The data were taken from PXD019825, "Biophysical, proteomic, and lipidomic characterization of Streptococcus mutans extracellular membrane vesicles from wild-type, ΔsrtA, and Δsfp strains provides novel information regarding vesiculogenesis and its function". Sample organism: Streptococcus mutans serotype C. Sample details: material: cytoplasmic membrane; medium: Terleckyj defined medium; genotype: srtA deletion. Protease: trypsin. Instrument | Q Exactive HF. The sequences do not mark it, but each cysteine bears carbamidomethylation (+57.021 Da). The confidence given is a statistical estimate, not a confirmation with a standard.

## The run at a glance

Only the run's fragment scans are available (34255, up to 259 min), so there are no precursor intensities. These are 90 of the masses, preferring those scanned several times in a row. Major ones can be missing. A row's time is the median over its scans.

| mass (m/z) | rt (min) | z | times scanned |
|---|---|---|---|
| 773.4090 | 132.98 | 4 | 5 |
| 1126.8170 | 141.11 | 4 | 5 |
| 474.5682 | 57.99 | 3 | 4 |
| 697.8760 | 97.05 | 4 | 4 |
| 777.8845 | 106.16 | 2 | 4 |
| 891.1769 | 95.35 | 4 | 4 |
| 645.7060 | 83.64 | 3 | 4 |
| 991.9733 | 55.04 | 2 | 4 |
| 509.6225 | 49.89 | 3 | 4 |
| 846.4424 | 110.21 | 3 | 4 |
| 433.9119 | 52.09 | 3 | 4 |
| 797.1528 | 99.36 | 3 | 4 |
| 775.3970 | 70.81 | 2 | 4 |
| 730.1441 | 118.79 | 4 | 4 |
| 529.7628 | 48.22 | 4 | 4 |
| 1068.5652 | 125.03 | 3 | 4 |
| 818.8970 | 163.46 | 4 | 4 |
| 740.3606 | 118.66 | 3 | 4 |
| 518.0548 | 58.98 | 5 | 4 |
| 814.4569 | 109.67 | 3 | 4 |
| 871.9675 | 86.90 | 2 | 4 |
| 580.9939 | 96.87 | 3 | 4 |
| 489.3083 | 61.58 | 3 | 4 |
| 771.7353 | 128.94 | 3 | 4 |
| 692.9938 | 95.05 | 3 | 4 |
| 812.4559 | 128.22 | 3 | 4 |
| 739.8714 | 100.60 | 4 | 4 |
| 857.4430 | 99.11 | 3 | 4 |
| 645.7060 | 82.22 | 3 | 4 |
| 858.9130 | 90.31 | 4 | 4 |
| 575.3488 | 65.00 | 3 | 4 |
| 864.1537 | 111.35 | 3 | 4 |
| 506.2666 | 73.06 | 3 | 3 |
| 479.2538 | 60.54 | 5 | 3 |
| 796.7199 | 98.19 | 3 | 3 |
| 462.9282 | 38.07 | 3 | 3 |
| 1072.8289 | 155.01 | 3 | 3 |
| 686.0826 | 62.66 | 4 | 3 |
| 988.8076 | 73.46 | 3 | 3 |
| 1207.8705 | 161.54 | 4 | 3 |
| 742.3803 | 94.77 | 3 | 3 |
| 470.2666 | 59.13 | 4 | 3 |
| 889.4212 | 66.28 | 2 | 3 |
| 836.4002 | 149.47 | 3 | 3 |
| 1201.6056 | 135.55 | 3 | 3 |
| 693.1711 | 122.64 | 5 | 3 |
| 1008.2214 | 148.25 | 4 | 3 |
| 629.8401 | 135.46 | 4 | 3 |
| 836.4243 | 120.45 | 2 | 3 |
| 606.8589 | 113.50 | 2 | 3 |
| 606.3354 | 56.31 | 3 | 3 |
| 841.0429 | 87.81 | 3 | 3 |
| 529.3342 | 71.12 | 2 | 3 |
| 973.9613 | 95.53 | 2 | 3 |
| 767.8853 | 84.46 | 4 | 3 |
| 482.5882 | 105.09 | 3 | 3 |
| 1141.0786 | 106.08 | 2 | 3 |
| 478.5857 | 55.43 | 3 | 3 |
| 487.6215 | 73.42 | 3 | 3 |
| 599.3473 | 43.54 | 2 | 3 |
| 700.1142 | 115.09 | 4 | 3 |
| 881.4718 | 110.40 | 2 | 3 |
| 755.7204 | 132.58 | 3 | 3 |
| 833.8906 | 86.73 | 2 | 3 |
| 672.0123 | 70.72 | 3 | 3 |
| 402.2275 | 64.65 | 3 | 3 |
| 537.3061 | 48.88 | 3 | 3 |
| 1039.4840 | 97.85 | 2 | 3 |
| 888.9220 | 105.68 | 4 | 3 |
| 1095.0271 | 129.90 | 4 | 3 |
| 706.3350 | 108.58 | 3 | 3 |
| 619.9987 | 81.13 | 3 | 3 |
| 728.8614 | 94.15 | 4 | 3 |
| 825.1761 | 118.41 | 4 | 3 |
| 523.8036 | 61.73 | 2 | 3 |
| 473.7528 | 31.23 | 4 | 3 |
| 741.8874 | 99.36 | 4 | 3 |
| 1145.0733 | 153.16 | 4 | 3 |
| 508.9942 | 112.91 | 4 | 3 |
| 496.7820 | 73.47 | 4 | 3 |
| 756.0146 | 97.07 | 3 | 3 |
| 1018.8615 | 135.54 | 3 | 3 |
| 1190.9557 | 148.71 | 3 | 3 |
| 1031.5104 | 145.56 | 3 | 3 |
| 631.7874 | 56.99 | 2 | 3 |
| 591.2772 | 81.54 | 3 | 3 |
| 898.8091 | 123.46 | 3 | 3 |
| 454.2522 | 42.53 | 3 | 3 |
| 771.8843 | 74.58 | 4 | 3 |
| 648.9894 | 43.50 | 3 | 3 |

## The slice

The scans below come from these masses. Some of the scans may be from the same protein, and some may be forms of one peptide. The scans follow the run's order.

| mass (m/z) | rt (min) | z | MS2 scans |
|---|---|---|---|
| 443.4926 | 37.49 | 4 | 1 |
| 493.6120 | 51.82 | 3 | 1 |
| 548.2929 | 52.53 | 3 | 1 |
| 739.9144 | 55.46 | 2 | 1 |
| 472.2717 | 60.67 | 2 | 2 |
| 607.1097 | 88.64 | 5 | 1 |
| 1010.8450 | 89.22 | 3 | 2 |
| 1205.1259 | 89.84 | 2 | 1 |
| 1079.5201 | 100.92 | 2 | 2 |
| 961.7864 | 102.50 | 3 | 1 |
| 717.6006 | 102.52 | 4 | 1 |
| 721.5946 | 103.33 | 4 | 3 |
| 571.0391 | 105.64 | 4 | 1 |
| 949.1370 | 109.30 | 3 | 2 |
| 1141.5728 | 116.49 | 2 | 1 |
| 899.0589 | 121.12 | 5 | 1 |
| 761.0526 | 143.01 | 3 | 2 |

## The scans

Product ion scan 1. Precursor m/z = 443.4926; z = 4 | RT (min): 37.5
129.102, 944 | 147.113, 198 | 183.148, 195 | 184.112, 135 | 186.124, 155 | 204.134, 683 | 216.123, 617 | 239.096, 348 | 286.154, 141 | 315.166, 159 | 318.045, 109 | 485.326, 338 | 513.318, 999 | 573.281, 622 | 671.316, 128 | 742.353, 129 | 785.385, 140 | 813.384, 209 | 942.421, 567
Interpretation: KVWVIGVDRDQAAEGK
Estimated confidence: 90%
Peak annotations: b(4) 513.318, y(1)-18 129.102, y(2) 204.134, y(11)(2+) 573.281, a(4) 485.326, y(1) 147.113, y(3)-18 315.166, y(2)-18 186.124

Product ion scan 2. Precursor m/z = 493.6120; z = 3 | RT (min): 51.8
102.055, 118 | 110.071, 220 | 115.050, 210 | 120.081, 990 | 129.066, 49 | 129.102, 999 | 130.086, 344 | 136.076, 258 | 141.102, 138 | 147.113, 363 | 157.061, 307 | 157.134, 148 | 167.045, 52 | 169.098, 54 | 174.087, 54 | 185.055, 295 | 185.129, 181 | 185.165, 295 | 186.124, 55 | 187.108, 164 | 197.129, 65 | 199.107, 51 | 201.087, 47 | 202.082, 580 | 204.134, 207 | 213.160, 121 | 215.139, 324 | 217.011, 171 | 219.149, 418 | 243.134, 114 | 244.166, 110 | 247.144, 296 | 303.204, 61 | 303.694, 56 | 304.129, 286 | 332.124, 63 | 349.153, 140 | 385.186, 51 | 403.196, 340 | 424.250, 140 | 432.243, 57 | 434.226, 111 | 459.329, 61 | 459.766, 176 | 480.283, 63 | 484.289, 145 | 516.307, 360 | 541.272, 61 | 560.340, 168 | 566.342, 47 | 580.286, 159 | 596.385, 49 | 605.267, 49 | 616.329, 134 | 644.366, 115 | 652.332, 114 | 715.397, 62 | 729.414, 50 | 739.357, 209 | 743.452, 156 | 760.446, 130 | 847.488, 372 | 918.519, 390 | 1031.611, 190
Interpretation: SNFVLASSLKEVGK
Estimated confidence: 99%
Peak annotations: y(1)-18 129.102, immonium F 120.081, b(2) 202.082, int. FV-28 219.149, y(9) 918.519, y(8) 847.488, y(1) 147.113, y(10)(2+) 516.307, y(1)-17 130.086, int. FV 247.144, int. VL-28 185.165, b(2)-17 185.055, y(2) 204.134, y(10) 1031.611, int. LA 185.129, y(9)(2+) 459.766, y(5) 560.340, y(2)-17 187.108, int. LA-28 157.134, y(8)(2+) 424.250, b(3) 349.153, int. VL 213.160, immonium E 102.055, b(3)-17 332.124, y(3) 303.204, y(4) 432.243, y(2)-18 186.124, a(2) 174.087

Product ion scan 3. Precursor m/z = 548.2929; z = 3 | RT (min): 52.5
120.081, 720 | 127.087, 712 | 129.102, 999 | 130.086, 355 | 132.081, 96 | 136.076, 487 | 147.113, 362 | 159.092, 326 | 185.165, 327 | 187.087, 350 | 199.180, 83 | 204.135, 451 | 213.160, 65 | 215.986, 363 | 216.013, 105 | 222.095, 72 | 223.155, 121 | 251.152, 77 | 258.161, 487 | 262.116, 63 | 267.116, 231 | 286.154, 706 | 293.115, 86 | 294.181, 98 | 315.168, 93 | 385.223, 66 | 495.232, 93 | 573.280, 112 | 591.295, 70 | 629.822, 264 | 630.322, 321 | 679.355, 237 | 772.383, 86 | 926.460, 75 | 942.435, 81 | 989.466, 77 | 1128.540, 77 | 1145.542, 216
Relative to scan 1, this peptide measures about 128.08 Da lighter. Recurring here: scan 1's y(1), y(2) and y(11)(2+).
Interpretation: VWVIGVDRDQAAEGK
Estimated confidence: 90%
Peak annotations: y(1)-18 129.102, b(2) 286.154, a(2) 258.161, y(2) 204.135, y(1) 147.113, y(1)-17 130.086, int. VI-28 185.165, immonium W 159.092, y(12)(2+) M+1 630.322, y(12)(2+) 629.822, y(13)(2+) 679.355, y(11) 1145.542, y(11)(2+) 573.280, y(3)-18 315.168, y(9)(2+) 495.232, y(14)(2+) 772.383, y(9) 989.466, y(11)-17 1128.540, b(3) 385.223, int. VI 213.160

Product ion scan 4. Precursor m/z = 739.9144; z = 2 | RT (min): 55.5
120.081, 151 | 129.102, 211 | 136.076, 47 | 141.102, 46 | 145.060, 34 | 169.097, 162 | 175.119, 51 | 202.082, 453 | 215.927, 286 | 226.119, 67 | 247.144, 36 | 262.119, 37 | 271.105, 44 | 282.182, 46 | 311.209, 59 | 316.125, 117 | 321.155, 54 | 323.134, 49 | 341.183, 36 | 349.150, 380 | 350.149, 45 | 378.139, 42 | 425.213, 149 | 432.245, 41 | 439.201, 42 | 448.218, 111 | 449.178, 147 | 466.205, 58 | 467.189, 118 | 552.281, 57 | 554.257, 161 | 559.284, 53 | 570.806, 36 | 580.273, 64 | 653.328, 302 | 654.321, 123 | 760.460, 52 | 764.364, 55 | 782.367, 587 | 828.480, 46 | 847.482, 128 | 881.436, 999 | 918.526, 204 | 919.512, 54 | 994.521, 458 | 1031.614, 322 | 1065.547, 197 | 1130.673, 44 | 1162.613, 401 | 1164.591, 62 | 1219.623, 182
The same neutral mass as scan 2, in a different charge state, but 4 min later. Recurring here: that scan's b(2), b(3), y(4), y(8), y(9) and y(10).
Interpretation: SNFVLASSLKEVGK
Estimated confidence: 99%
Peak annotations: b(2) 202.082, b(3) 349.150, y(10) 1031.614, y(1)-18 129.102, y(9) 918.526, immonium F 120.081, y(8) 847.482, b(4) 448.218, a(3) 321.155, y(7) 760.460, y(11) 1130.673, y(4) 432.245

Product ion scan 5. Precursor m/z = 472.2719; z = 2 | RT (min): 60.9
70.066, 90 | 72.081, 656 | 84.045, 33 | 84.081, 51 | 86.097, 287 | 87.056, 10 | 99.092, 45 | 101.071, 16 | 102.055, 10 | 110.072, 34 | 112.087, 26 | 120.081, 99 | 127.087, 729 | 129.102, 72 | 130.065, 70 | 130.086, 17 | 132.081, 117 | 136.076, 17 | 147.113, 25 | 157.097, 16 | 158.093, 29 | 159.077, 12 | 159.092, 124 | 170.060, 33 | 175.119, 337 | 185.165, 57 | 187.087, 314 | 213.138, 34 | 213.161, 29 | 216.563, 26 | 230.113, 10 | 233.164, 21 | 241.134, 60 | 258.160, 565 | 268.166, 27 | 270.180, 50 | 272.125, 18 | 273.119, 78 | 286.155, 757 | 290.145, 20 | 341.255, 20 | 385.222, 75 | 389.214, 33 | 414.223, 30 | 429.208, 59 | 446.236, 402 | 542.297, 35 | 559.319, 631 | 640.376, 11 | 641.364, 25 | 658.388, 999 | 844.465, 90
Compared with scan 3, the neutral mass is about 699.33 Da lighter. Shared peaks include scan 3's b(2) and b(3). Moved by the same mass: scan 3's y(9) to 290.145 (y(2) here).
Interpretation: VWVIGVDR
Estimated confidence: 99%
Peak annotations: y(6) 658.388, b(2) 286.155, immonium V 72.081, y(5) 559.319, a(2) 258.160, y(4) 446.236, y(1) 175.119, immonium L/I 86.097, immonium W 159.092, y(7) 844.465, y(2)-17 273.119, b(3) 385.222, int. GV-28 129.102, y(4)-17 429.208, int. VI-28 185.165, int. VIG 270.180, y(5)-17 542.297, y(3) 389.214, y(7)-17(2+) 414.223, y(1)-17 158.093, int. VI 213.161, immonium R-17 112.087, y(6)-17 641.364, y(2) 290.145, int. GVD 272.125, int. GV 157.097, y(6)-18 640.376

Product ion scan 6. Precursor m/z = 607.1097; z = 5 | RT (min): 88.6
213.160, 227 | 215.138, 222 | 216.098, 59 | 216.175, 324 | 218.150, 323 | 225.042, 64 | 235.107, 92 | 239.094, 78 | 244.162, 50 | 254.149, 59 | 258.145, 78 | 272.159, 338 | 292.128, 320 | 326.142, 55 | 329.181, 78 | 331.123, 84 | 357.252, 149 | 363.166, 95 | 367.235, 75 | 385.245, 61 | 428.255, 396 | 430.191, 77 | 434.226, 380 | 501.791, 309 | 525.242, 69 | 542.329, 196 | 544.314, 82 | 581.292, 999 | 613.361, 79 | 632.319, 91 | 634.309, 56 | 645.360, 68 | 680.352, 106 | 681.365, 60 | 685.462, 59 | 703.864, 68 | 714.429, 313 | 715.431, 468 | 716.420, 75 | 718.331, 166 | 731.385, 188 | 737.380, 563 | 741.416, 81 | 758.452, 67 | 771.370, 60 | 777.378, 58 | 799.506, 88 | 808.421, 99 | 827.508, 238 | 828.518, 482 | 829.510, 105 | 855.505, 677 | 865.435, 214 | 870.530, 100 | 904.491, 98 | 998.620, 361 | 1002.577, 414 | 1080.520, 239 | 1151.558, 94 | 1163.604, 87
Interpretation: GKTIAAAQYASGADVIYQAAGGTGAGVFSEAK at M+1
Estimated confidence: 90%
Peak annotations: y(5) 581.292, y(7) 737.380, y(4) 434.226, y(2) 218.150, y(12) 1080.520, y(9) 865.435, b(6) 542.329, y(6) 680.352, y(8) 808.421, b(9) 904.491, int. AQY 363.166, y(13) 1151.558, int. SGAD 331.123, b(8) 741.416, b(7) 613.361, y(3)-18 329.181, int. ASG 216.098

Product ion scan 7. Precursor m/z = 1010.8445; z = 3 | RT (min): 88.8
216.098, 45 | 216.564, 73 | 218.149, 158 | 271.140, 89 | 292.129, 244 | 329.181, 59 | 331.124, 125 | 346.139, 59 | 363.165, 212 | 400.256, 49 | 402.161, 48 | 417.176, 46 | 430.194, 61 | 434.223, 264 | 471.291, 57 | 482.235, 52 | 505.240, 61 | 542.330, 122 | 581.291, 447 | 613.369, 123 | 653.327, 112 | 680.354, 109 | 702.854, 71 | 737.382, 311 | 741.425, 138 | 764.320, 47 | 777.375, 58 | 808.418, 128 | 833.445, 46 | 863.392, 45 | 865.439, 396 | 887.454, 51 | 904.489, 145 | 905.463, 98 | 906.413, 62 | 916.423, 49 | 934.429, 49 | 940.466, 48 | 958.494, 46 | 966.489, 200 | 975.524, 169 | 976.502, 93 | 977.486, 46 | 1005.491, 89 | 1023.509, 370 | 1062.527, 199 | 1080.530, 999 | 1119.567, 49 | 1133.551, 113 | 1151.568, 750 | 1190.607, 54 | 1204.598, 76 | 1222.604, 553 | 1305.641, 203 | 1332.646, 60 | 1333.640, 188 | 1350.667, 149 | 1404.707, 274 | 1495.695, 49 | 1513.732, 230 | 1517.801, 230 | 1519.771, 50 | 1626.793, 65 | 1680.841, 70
Interpretation: GKTIAAAQYASGADVIYQAAGGTGAGVFSEAK
Estimated confidence: 99%
Peak annotations: y(12) 1080.530, y(13) 1151.568, y(14) 1222.604, y(5) 581.291, y(9) 865.439, y(11) 1023.509, y(7) 737.382, b(15) 1404.707, y(4) 434.223, int. QY 292.129, y(16) 1513.732, b(16) 1517.801, int. AQY 363.165, b(14) 1305.641, y(10) 966.489, y(12)-18 1062.527, y(15)-17 1333.640, b(10) 975.524, y(2) 218.149, y(15) 1350.667, b(9) 904.489, b(8) 741.425, y(8) 808.418, int. SGAD 331.124, b(7) 613.369, b(6) 542.330, y(13)-18 1133.551, b(14)(2+) 653.327, y(6) 680.354, int. AAQ 271.140, y(11)-18 1005.491, y(14)-18 1204.598, b(15)(2+) 702.854, b(17) 1680.841, y(17) 1626.793, y(15)-18 1332.646, y(3)-18 329.181, b(5) 471.291, b(13) 1190.607, b(9)-17 887.454, b(12) 1119.567, b(4) 400.256, b(10)-17 958.494, int. ASG 216.098

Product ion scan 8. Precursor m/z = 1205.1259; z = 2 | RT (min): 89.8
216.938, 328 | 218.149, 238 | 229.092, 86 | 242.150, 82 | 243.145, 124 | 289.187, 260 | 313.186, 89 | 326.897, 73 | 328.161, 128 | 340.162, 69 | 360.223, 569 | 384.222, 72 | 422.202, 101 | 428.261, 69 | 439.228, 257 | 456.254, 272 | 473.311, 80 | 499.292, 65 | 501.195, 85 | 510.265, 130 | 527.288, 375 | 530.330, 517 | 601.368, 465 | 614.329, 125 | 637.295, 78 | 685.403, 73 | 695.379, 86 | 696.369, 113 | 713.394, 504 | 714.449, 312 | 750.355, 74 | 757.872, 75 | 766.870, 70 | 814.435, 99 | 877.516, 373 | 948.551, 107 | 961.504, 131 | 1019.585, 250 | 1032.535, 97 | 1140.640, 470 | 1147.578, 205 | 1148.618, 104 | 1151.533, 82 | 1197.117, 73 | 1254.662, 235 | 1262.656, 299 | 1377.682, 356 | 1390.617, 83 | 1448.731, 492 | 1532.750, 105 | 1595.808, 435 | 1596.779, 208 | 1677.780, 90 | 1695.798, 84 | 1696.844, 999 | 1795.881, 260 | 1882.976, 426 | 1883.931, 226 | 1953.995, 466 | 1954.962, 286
Interpretation: KNNVASVTFADNEAAYLAGIAAAK
Estimated confidence: 99%
Peak annotations: y(17) 1696.844, y(4) 360.223, y(6) 530.330, b(7) 713.394, y(15) 1448.731, y(20) 1953.995, y(7) 601.368, y(16) 1595.808, y(19) 1882.976, b(5) 527.288, y(9) 877.516, y(14) 1377.682, y(8) 714.449, y(13) 1262.656, b(4) 456.254, y(3) 289.187, b(4)-17 439.228, y(11) 1019.585, y(2) 218.149, b(11) 1147.578, b(9) 961.504, b(5)-17 510.265, int. NNV 328.161, b(6) 614.329, b(2) 243.145, b(7)-17 696.369, y(10) 948.551, b(15) 1532.750, y(12) 1148.618, b(8) 814.435, b(10) 1032.535, b(16)-18 1677.780, int. AGIA 313.186, int. NN 229.092, b(7)-18 695.379, b(16) 1695.798, int. LAG 242.150, y(5) 473.311, b(15)-18(2+) 757.872, b(15)(2+) 766.870, a(4) 428.261, b(3)-17 340.162

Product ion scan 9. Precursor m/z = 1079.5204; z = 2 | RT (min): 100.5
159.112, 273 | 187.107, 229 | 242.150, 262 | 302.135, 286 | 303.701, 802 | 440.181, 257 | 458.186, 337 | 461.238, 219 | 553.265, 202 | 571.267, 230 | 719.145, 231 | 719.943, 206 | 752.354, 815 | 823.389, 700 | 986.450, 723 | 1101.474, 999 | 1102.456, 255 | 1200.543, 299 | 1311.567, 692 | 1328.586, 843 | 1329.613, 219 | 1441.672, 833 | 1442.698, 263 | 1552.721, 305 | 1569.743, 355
Interpretation: SVDSSIQIQVDYAGSFGDAAK
Estimated confidence: 99%
Peak annotations: y(11) 1101.474, y(13) 1328.586, y(14) 1441.672, y(8) 752.354, y(10) 986.450, y(9) 823.389, y(13)-17 1311.567, y(15) 1569.743, b(5)-18 458.186, y(15)-17 1552.721, y(12) 1200.543, b(3) 302.135, a(2) 159.112, int. IQ 242.150, b(6)-18 571.267, b(2) 187.107, y(5) 461.238

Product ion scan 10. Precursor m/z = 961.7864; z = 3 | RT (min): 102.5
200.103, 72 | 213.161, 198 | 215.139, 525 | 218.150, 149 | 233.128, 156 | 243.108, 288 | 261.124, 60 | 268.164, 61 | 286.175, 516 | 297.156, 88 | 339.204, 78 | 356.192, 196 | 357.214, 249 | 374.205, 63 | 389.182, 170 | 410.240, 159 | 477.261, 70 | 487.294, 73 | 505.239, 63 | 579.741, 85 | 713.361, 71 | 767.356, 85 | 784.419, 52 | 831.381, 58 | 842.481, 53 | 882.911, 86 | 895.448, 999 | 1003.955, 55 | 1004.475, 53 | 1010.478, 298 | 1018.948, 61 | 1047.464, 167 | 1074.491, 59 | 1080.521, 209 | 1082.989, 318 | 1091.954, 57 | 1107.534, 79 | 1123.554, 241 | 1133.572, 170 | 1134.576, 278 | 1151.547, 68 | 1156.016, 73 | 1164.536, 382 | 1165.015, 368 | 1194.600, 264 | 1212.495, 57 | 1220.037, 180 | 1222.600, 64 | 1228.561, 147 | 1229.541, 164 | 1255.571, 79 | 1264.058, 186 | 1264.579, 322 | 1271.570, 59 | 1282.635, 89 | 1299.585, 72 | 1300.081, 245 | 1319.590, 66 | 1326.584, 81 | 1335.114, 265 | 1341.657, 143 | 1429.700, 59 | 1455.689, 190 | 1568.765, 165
Interpretation: TIAAAQYASGADVIYQAAGGTGAGVFSEAK and a calcium ion in place of two protons (+37.947 Da), position not fixed by the fragments
Estimated confidence: 40%
Peak annotations: b(2) 215.139, b(3) 286.175, y(24)(2+) 1164.536, y(23)(2+) 1082.989, y(28)(2+) 1335.114, b(4) 357.214, y(12) 1080.521, int. VI 213.161, y(26)(2+) 1264.058, y(25)-17(2+) 1220.037, y(13)-18 1133.572, y(22)(2+) 1047.464, b(5)-18 410.240, y(2) 218.150, y(25)(2+) 1228.561, y(28)-17(2+) 1326.584, y(26)-17(2+) 1255.571, b(4)-18 339.204, y(24)-17(2+) 1156.016, y(27)(2+) 1299.585, int. AQ 200.103, y(13) 1151.547, y(14) 1222.600, b(3)-18 268.164, y(23)-17(2+) 1074.491, y(21)(2+) 1003.955

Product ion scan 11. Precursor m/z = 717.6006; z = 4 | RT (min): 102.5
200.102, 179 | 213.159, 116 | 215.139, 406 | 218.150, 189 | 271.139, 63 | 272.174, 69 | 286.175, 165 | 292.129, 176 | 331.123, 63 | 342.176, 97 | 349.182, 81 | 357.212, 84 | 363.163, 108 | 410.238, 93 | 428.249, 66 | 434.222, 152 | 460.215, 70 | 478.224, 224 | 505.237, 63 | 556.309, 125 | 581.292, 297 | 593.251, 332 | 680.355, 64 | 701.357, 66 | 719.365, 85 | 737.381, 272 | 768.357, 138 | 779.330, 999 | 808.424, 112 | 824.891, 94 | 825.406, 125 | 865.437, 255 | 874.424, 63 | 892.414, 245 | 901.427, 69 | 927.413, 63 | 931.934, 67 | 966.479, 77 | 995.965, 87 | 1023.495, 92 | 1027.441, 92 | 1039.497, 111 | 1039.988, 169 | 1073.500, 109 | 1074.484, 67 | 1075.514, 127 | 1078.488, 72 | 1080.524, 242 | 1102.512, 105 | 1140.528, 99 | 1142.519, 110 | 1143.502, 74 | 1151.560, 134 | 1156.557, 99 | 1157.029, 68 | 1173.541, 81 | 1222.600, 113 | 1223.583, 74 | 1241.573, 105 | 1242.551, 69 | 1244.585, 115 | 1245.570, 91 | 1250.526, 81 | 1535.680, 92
Interpretation: not identified

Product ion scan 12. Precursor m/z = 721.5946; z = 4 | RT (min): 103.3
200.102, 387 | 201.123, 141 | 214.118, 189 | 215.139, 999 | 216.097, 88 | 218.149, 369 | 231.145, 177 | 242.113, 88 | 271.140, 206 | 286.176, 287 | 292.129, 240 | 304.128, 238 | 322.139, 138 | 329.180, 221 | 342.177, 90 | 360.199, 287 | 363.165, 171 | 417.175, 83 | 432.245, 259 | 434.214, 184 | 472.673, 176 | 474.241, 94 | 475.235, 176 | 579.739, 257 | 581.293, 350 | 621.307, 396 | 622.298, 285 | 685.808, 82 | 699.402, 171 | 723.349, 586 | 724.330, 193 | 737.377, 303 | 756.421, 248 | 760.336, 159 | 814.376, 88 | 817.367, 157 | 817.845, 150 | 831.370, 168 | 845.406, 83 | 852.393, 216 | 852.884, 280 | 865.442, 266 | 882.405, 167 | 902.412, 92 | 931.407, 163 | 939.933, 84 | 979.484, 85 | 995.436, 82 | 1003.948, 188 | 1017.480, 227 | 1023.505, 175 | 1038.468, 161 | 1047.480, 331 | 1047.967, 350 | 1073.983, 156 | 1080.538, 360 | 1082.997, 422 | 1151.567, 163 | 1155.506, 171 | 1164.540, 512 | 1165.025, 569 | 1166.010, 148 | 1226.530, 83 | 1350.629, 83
Interpretation: TIAAAQYASGADVIYQAAGGTGAGVFSEAK with a potassium ion in place of a proton (+37.956 Da) (unlocalised)
Estimated confidence: 40%
Peak annotations: b(2) 215.139, y(24)(2+) 1164.540, y(23)(2+) 1082.997, int. AQ 200.102, y(2) 218.149, y(12) 1080.538, y(5) 581.293, y(22)(2+) 1047.480, y(7) 737.377, b(3) 286.176, y(9) 865.442, int. QY 292.129, int. YAS-18 304.128, y(3)-18 329.180, int. AAQ 271.140, int. AAA 214.118, y(10)-17(2+) 475.235, y(11) 1023.505, int. AQY 363.165, y(13) 1151.567, y(22)-18(2+) 1038.468, y(23)-18(2+) 1073.983, y(2)-17 201.123, int. YAS 322.139, int. AAAQ 342.177, int. ASG 216.097, y(19)(2+) 939.933, y(21)-17(2+) 995.436

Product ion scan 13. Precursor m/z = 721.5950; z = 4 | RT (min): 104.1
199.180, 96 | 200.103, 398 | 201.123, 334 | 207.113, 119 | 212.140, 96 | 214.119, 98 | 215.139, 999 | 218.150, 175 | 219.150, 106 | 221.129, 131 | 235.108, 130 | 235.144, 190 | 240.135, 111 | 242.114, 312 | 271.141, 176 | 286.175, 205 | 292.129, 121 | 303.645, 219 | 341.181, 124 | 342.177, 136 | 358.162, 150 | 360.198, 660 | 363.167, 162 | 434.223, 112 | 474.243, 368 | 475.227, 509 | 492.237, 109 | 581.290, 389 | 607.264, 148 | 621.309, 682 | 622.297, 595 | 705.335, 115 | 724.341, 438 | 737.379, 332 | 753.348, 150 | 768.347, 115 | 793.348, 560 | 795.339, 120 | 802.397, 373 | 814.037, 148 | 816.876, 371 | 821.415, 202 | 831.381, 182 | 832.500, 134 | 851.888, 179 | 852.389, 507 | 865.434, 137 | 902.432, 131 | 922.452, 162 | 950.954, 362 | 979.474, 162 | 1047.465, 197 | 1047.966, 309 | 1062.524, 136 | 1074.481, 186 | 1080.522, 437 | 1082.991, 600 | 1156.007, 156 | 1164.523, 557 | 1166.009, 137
Interpretation: TIAAAQYASGADVIYQAAGGTGAGVFSEAK, carrying a potassium ion in place of a proton (+37.956 Da) at an undetermined site
Estimated confidence: 40%
Peak annotations: b(2) 215.139, y(23)(2+) 1082.991, y(24)(2+) 1164.523, y(10)-17(2+) 475.227, y(12) 1080.522, int. AAG 200.103, y(5) 581.290, y(2)-17 201.123, y(7) 737.379, y(22)(2+) M+1 1047.966, b(3) 286.175, y(22)(2+) 1047.465, y(23)-17(2+) 1074.481, y(2) 218.150, int. AQY 363.167, y(24)-17(2+) 1156.007, y(9) 865.434, y(12)-18 1062.524, int. AAAQ 342.177, y(4) 434.223, int. AAA 214.119

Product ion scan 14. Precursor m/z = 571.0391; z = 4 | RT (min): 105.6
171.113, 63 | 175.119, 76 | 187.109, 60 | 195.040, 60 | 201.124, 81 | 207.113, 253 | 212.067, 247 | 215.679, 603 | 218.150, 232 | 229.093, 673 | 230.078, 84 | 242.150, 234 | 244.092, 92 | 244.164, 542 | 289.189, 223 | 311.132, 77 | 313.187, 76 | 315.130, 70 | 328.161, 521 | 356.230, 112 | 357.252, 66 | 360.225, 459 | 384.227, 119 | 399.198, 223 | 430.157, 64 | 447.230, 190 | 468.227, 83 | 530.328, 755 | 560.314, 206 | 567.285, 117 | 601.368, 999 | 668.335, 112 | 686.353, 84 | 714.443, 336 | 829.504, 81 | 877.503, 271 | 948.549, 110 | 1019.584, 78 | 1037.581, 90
Relative to scan 8, the neutral mass is about 128.11 Da lighter. Recurring here: scan 8's y(3), y(4), y(6), y(7), y(8), y(9), y(10) and y(11).
Interpretation: NNVASVTFADNEAAYLAGIAAAK
Estimated confidence: 99%
Peak annotations: y(7) 601.368, y(6) 530.328, b(2) 229.093, b(3) 328.161, y(4) 360.225, y(8) 714.443, y(9) 877.503, b(2)-17 212.067, int. LAG 242.150, y(2) 218.150, b(4) 399.198, y(3) 289.189, b(6)-18 567.285, b(7)-18 668.335, y(10) 948.549, int. NE 244.092, b(7) 686.353, int. DN 230.078, b(5)-18 468.227, y(2)-17 201.124, y(11) 1019.584, b(3)-17 311.132, int. AGIA 313.187, int. NEA 315.130, int. ADNE 430.157, int. VA 171.113, int. SV 187.109

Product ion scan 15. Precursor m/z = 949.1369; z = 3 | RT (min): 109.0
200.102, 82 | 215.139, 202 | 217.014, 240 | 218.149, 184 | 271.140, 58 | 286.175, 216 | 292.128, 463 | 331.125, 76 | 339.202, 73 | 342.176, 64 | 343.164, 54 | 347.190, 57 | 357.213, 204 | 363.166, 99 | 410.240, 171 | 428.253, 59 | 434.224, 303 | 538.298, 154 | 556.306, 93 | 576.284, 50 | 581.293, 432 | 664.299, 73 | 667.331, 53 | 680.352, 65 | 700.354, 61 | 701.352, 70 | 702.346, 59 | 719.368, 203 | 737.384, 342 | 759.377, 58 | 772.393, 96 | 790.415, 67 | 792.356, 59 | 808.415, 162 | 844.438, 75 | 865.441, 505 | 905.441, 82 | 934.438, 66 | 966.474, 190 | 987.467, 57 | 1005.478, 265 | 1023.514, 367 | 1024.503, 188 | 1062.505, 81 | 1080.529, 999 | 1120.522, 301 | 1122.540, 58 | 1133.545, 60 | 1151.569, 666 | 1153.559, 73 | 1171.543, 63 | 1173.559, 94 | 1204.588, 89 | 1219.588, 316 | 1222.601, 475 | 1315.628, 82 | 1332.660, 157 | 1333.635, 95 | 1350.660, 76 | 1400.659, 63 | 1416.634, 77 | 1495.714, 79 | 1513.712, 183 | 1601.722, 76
Against scan 7, the neutral mass is about 185.12 Da lighter. Recurring here: that scan's y(9), y(10), y(11), y(12), y(13), y(14), y(15) and y(16). Moved by the same mass: scan 7's b(4) to 215.139 (b(2) here), b(5) to 286.175 (b(3) here), b(6) to 357.213 (b(4) here), b(7) to 428.253 (b(5) here), b(8) to 556.306 (b(6) here).
Interpretation: TIAAAQYASGADVIYQAAGGTGAGVFSEAK
Estimated confidence: 99%
Peak annotations: y(12) 1080.529, y(13) 1151.569, y(9) 865.441, y(14) 1222.601, int. QY 292.128, y(5) 581.293, y(11) 1023.514, y(7) 737.384, b(13) 1219.588, y(4) 434.224, b(12) 1120.522, b(3) 286.175, b(4) 357.213, b(7) 719.368, b(2) 215.139, y(10) 966.474, y(2) 218.149, y(16) 1513.712, b(5)-18 410.240, y(8) 808.415, b(14) 1332.660, b(6)-18 538.298, int. AQY 363.166, b(8)-18 772.393, y(15)-17 1333.635, b(6) 556.306, y(14)-18 1204.588, b(14)-17 1315.628, int. AQ 200.102, y(12)-18 1062.505, b(15) 1495.714, y(15) 1350.660, int. SGAD 331.125, b(4)-18 339.202, b(7)-18 701.352, b(8) 790.415, y(6) 680.352, int. AAAQ 342.176, y(13)-18 1133.545, b(5) 428.253, b(7)-17 702.346, int. AAQ 271.140, y(3) 347.190, y(15)-17(2+) 667.331, y(13)(2+) 576.284

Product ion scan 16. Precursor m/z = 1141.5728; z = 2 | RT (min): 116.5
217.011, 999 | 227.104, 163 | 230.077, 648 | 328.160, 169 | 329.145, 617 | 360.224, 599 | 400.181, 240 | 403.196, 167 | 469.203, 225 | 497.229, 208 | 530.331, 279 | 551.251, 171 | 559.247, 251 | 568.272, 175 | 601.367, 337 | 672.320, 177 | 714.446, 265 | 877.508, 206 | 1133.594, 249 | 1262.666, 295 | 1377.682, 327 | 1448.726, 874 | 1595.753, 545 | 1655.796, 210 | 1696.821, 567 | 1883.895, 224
Against scan 14, the neutral mass is about 1.00 Da heavier. Shared peaks include scan 14's y(4), y(6), y(7), y(8) and y(9).
Interpretation: N(+0.98)NVASVTFADNEAAYLAGIAAAK
Estimated confidence: 65%
Not ruled out: NN(+0.98)VASVTFADNEAAYLAGIAAAK, probability 30%
Same sequence; the site is what is uncertain.
Peak annotations (top candidate): y(15) 1448.726, b(2) 230.077, b(3) 329.145, y(4) 360.224, y(17) 1696.821, y(7) 601.367, y(14) 1377.682, y(13) 1262.666, y(6) 530.331, y(8) 714.446, b(4) 400.181, b(5)-18 469.203, y(9) 877.508, b(6)-18 568.272

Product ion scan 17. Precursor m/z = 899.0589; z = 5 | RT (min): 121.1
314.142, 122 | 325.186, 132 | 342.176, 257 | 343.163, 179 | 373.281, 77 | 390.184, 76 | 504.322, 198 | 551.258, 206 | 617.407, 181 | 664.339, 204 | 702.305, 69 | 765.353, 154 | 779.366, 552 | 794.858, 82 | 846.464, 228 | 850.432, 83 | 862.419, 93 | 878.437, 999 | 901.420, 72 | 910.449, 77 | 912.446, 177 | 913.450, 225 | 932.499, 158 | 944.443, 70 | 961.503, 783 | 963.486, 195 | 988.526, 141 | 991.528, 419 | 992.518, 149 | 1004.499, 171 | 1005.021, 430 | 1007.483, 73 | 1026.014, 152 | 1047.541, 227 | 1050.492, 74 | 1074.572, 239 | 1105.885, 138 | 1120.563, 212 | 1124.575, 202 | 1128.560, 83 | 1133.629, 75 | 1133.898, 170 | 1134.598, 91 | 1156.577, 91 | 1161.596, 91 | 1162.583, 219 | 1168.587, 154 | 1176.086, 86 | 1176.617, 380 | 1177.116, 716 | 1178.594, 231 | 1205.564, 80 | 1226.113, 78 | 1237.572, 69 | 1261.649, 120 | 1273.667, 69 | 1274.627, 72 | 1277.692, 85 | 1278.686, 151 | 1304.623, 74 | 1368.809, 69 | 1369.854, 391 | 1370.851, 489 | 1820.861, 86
Interpretation: LGEHNIDVLEGNEQFINAAKIITH(+15.99)PNFNGNTLDNDIMLIK
Estimated confidence: 60%
Not ruled out: LGEHNIDVLEGNEQFINAAKIITHP(+15.99)NFNGNTLDNDIMLIK, probability 25%
Same sequence; the site is what is uncertain.
Peak annotations (top candidate): b(8) 878.437, y(8) 961.503, b(7) 779.366, b(9) 991.528, b(10) 1120.563, b(5) 551.258, b(6) 664.339, y(30)(3+) 1124.575, y(4) 504.322, y(5) 617.407, int. NID 343.163, y(3) 373.281, b(7)(2+) 390.184

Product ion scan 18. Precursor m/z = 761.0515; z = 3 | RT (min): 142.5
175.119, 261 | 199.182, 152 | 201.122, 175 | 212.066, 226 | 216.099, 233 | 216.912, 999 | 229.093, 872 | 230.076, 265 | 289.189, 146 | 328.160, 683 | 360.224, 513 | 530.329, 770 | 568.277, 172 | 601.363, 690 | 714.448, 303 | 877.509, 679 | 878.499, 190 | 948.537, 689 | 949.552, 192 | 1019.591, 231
The same neutral mass as scan 14, in a different charge state, but 37 min later. The peaks in common include scan 14's y(3), y(4), y(6), y(7), y(8), y(9), y(10) and y(11).
Interpretation: NNVASVTFADNEAAYLAGIAAAK
Estimated confidence: 90%
Peak annotations: b(2) 229.093, y(6) 530.329, y(7) 601.363, y(10) 948.537, b(3) 328.160, y(9) 877.509, y(4) 360.224, y(8) 714.448, int. DN 230.076, y(11) 1019.591, b(2)-17 212.066, y(2)-17 201.122, b(6)-17 568.277, y(3) 289.189

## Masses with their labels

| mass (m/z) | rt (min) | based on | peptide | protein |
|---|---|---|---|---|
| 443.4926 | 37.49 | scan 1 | KVWVIGVDRDQAAEGK | lpp |
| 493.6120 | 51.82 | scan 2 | SNFVLASSLKEVGK | lpp |
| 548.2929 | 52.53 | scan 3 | VWVIGVDRDQAAEGK | lpp |
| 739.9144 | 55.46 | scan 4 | SNFVLASSLKEVGK | lpp |
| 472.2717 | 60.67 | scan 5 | VWVIGVDR | lpp |
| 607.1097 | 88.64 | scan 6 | GKTIAAAQYASGADVIYQAAGGTGAGVFSEAK at M+1 | lpp |
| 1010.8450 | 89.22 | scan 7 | GKTIAAAQYASGADVIYQAAGGTGAGVFSEAK | lpp |
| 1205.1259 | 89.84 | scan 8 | KNNVASVTFADNEAAYLAGIAAAK | lpp |
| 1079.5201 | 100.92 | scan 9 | SVDSSIQIQVDYAGSFGDAAK | lpp |
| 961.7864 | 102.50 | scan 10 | TIAAAQYASGADVIYQAAGGTGAGVFSEAK with a calcium ion in place of two protons (+37.947 Da); the site is not settled (only a guess) | lpp, if the peptide is right |
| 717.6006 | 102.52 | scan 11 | unlabelled | - |
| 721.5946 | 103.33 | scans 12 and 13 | TIAAAQYASGADVIYQAAGGTGAGVFSEAK + a potassium ion in place of a proton (+37.956 Da) (site open) (only a guess) | lpp, if the peptide is right |
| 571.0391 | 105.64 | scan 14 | NNVASVTFADNEAAYLAGIAAAK | lpp |
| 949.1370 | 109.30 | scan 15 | TIAAAQYASGADVIYQAAGGTGAGVFSEAK | lpp |
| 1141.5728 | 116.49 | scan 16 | N(+0.98)NVASVTFADNEAAYLAGIAAAK (site uncertain) | lpp |
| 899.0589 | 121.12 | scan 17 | LGEHNIDVLEGNEQFINAAKIITH(+15.99)PNFNGNTLDNDIMLIK (site uncertain) | Trypsin (P00761) of Sus scrofa, a contaminant |
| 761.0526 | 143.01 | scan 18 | NNVASVTFADNEAAYLAGIAAAK | lpp |

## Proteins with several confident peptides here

- Scans 1, 2, 3, 4, 5, 6, 7, 8, 9, 14, 15, 16 and 18: 9 peptides of BMP family protein (lpp, Q4U3W7). These scans cover residues 134-157, 188-240, 251-266 and 275-288 of its 349 residues. Scans 10, 12 and 13 may belong here too.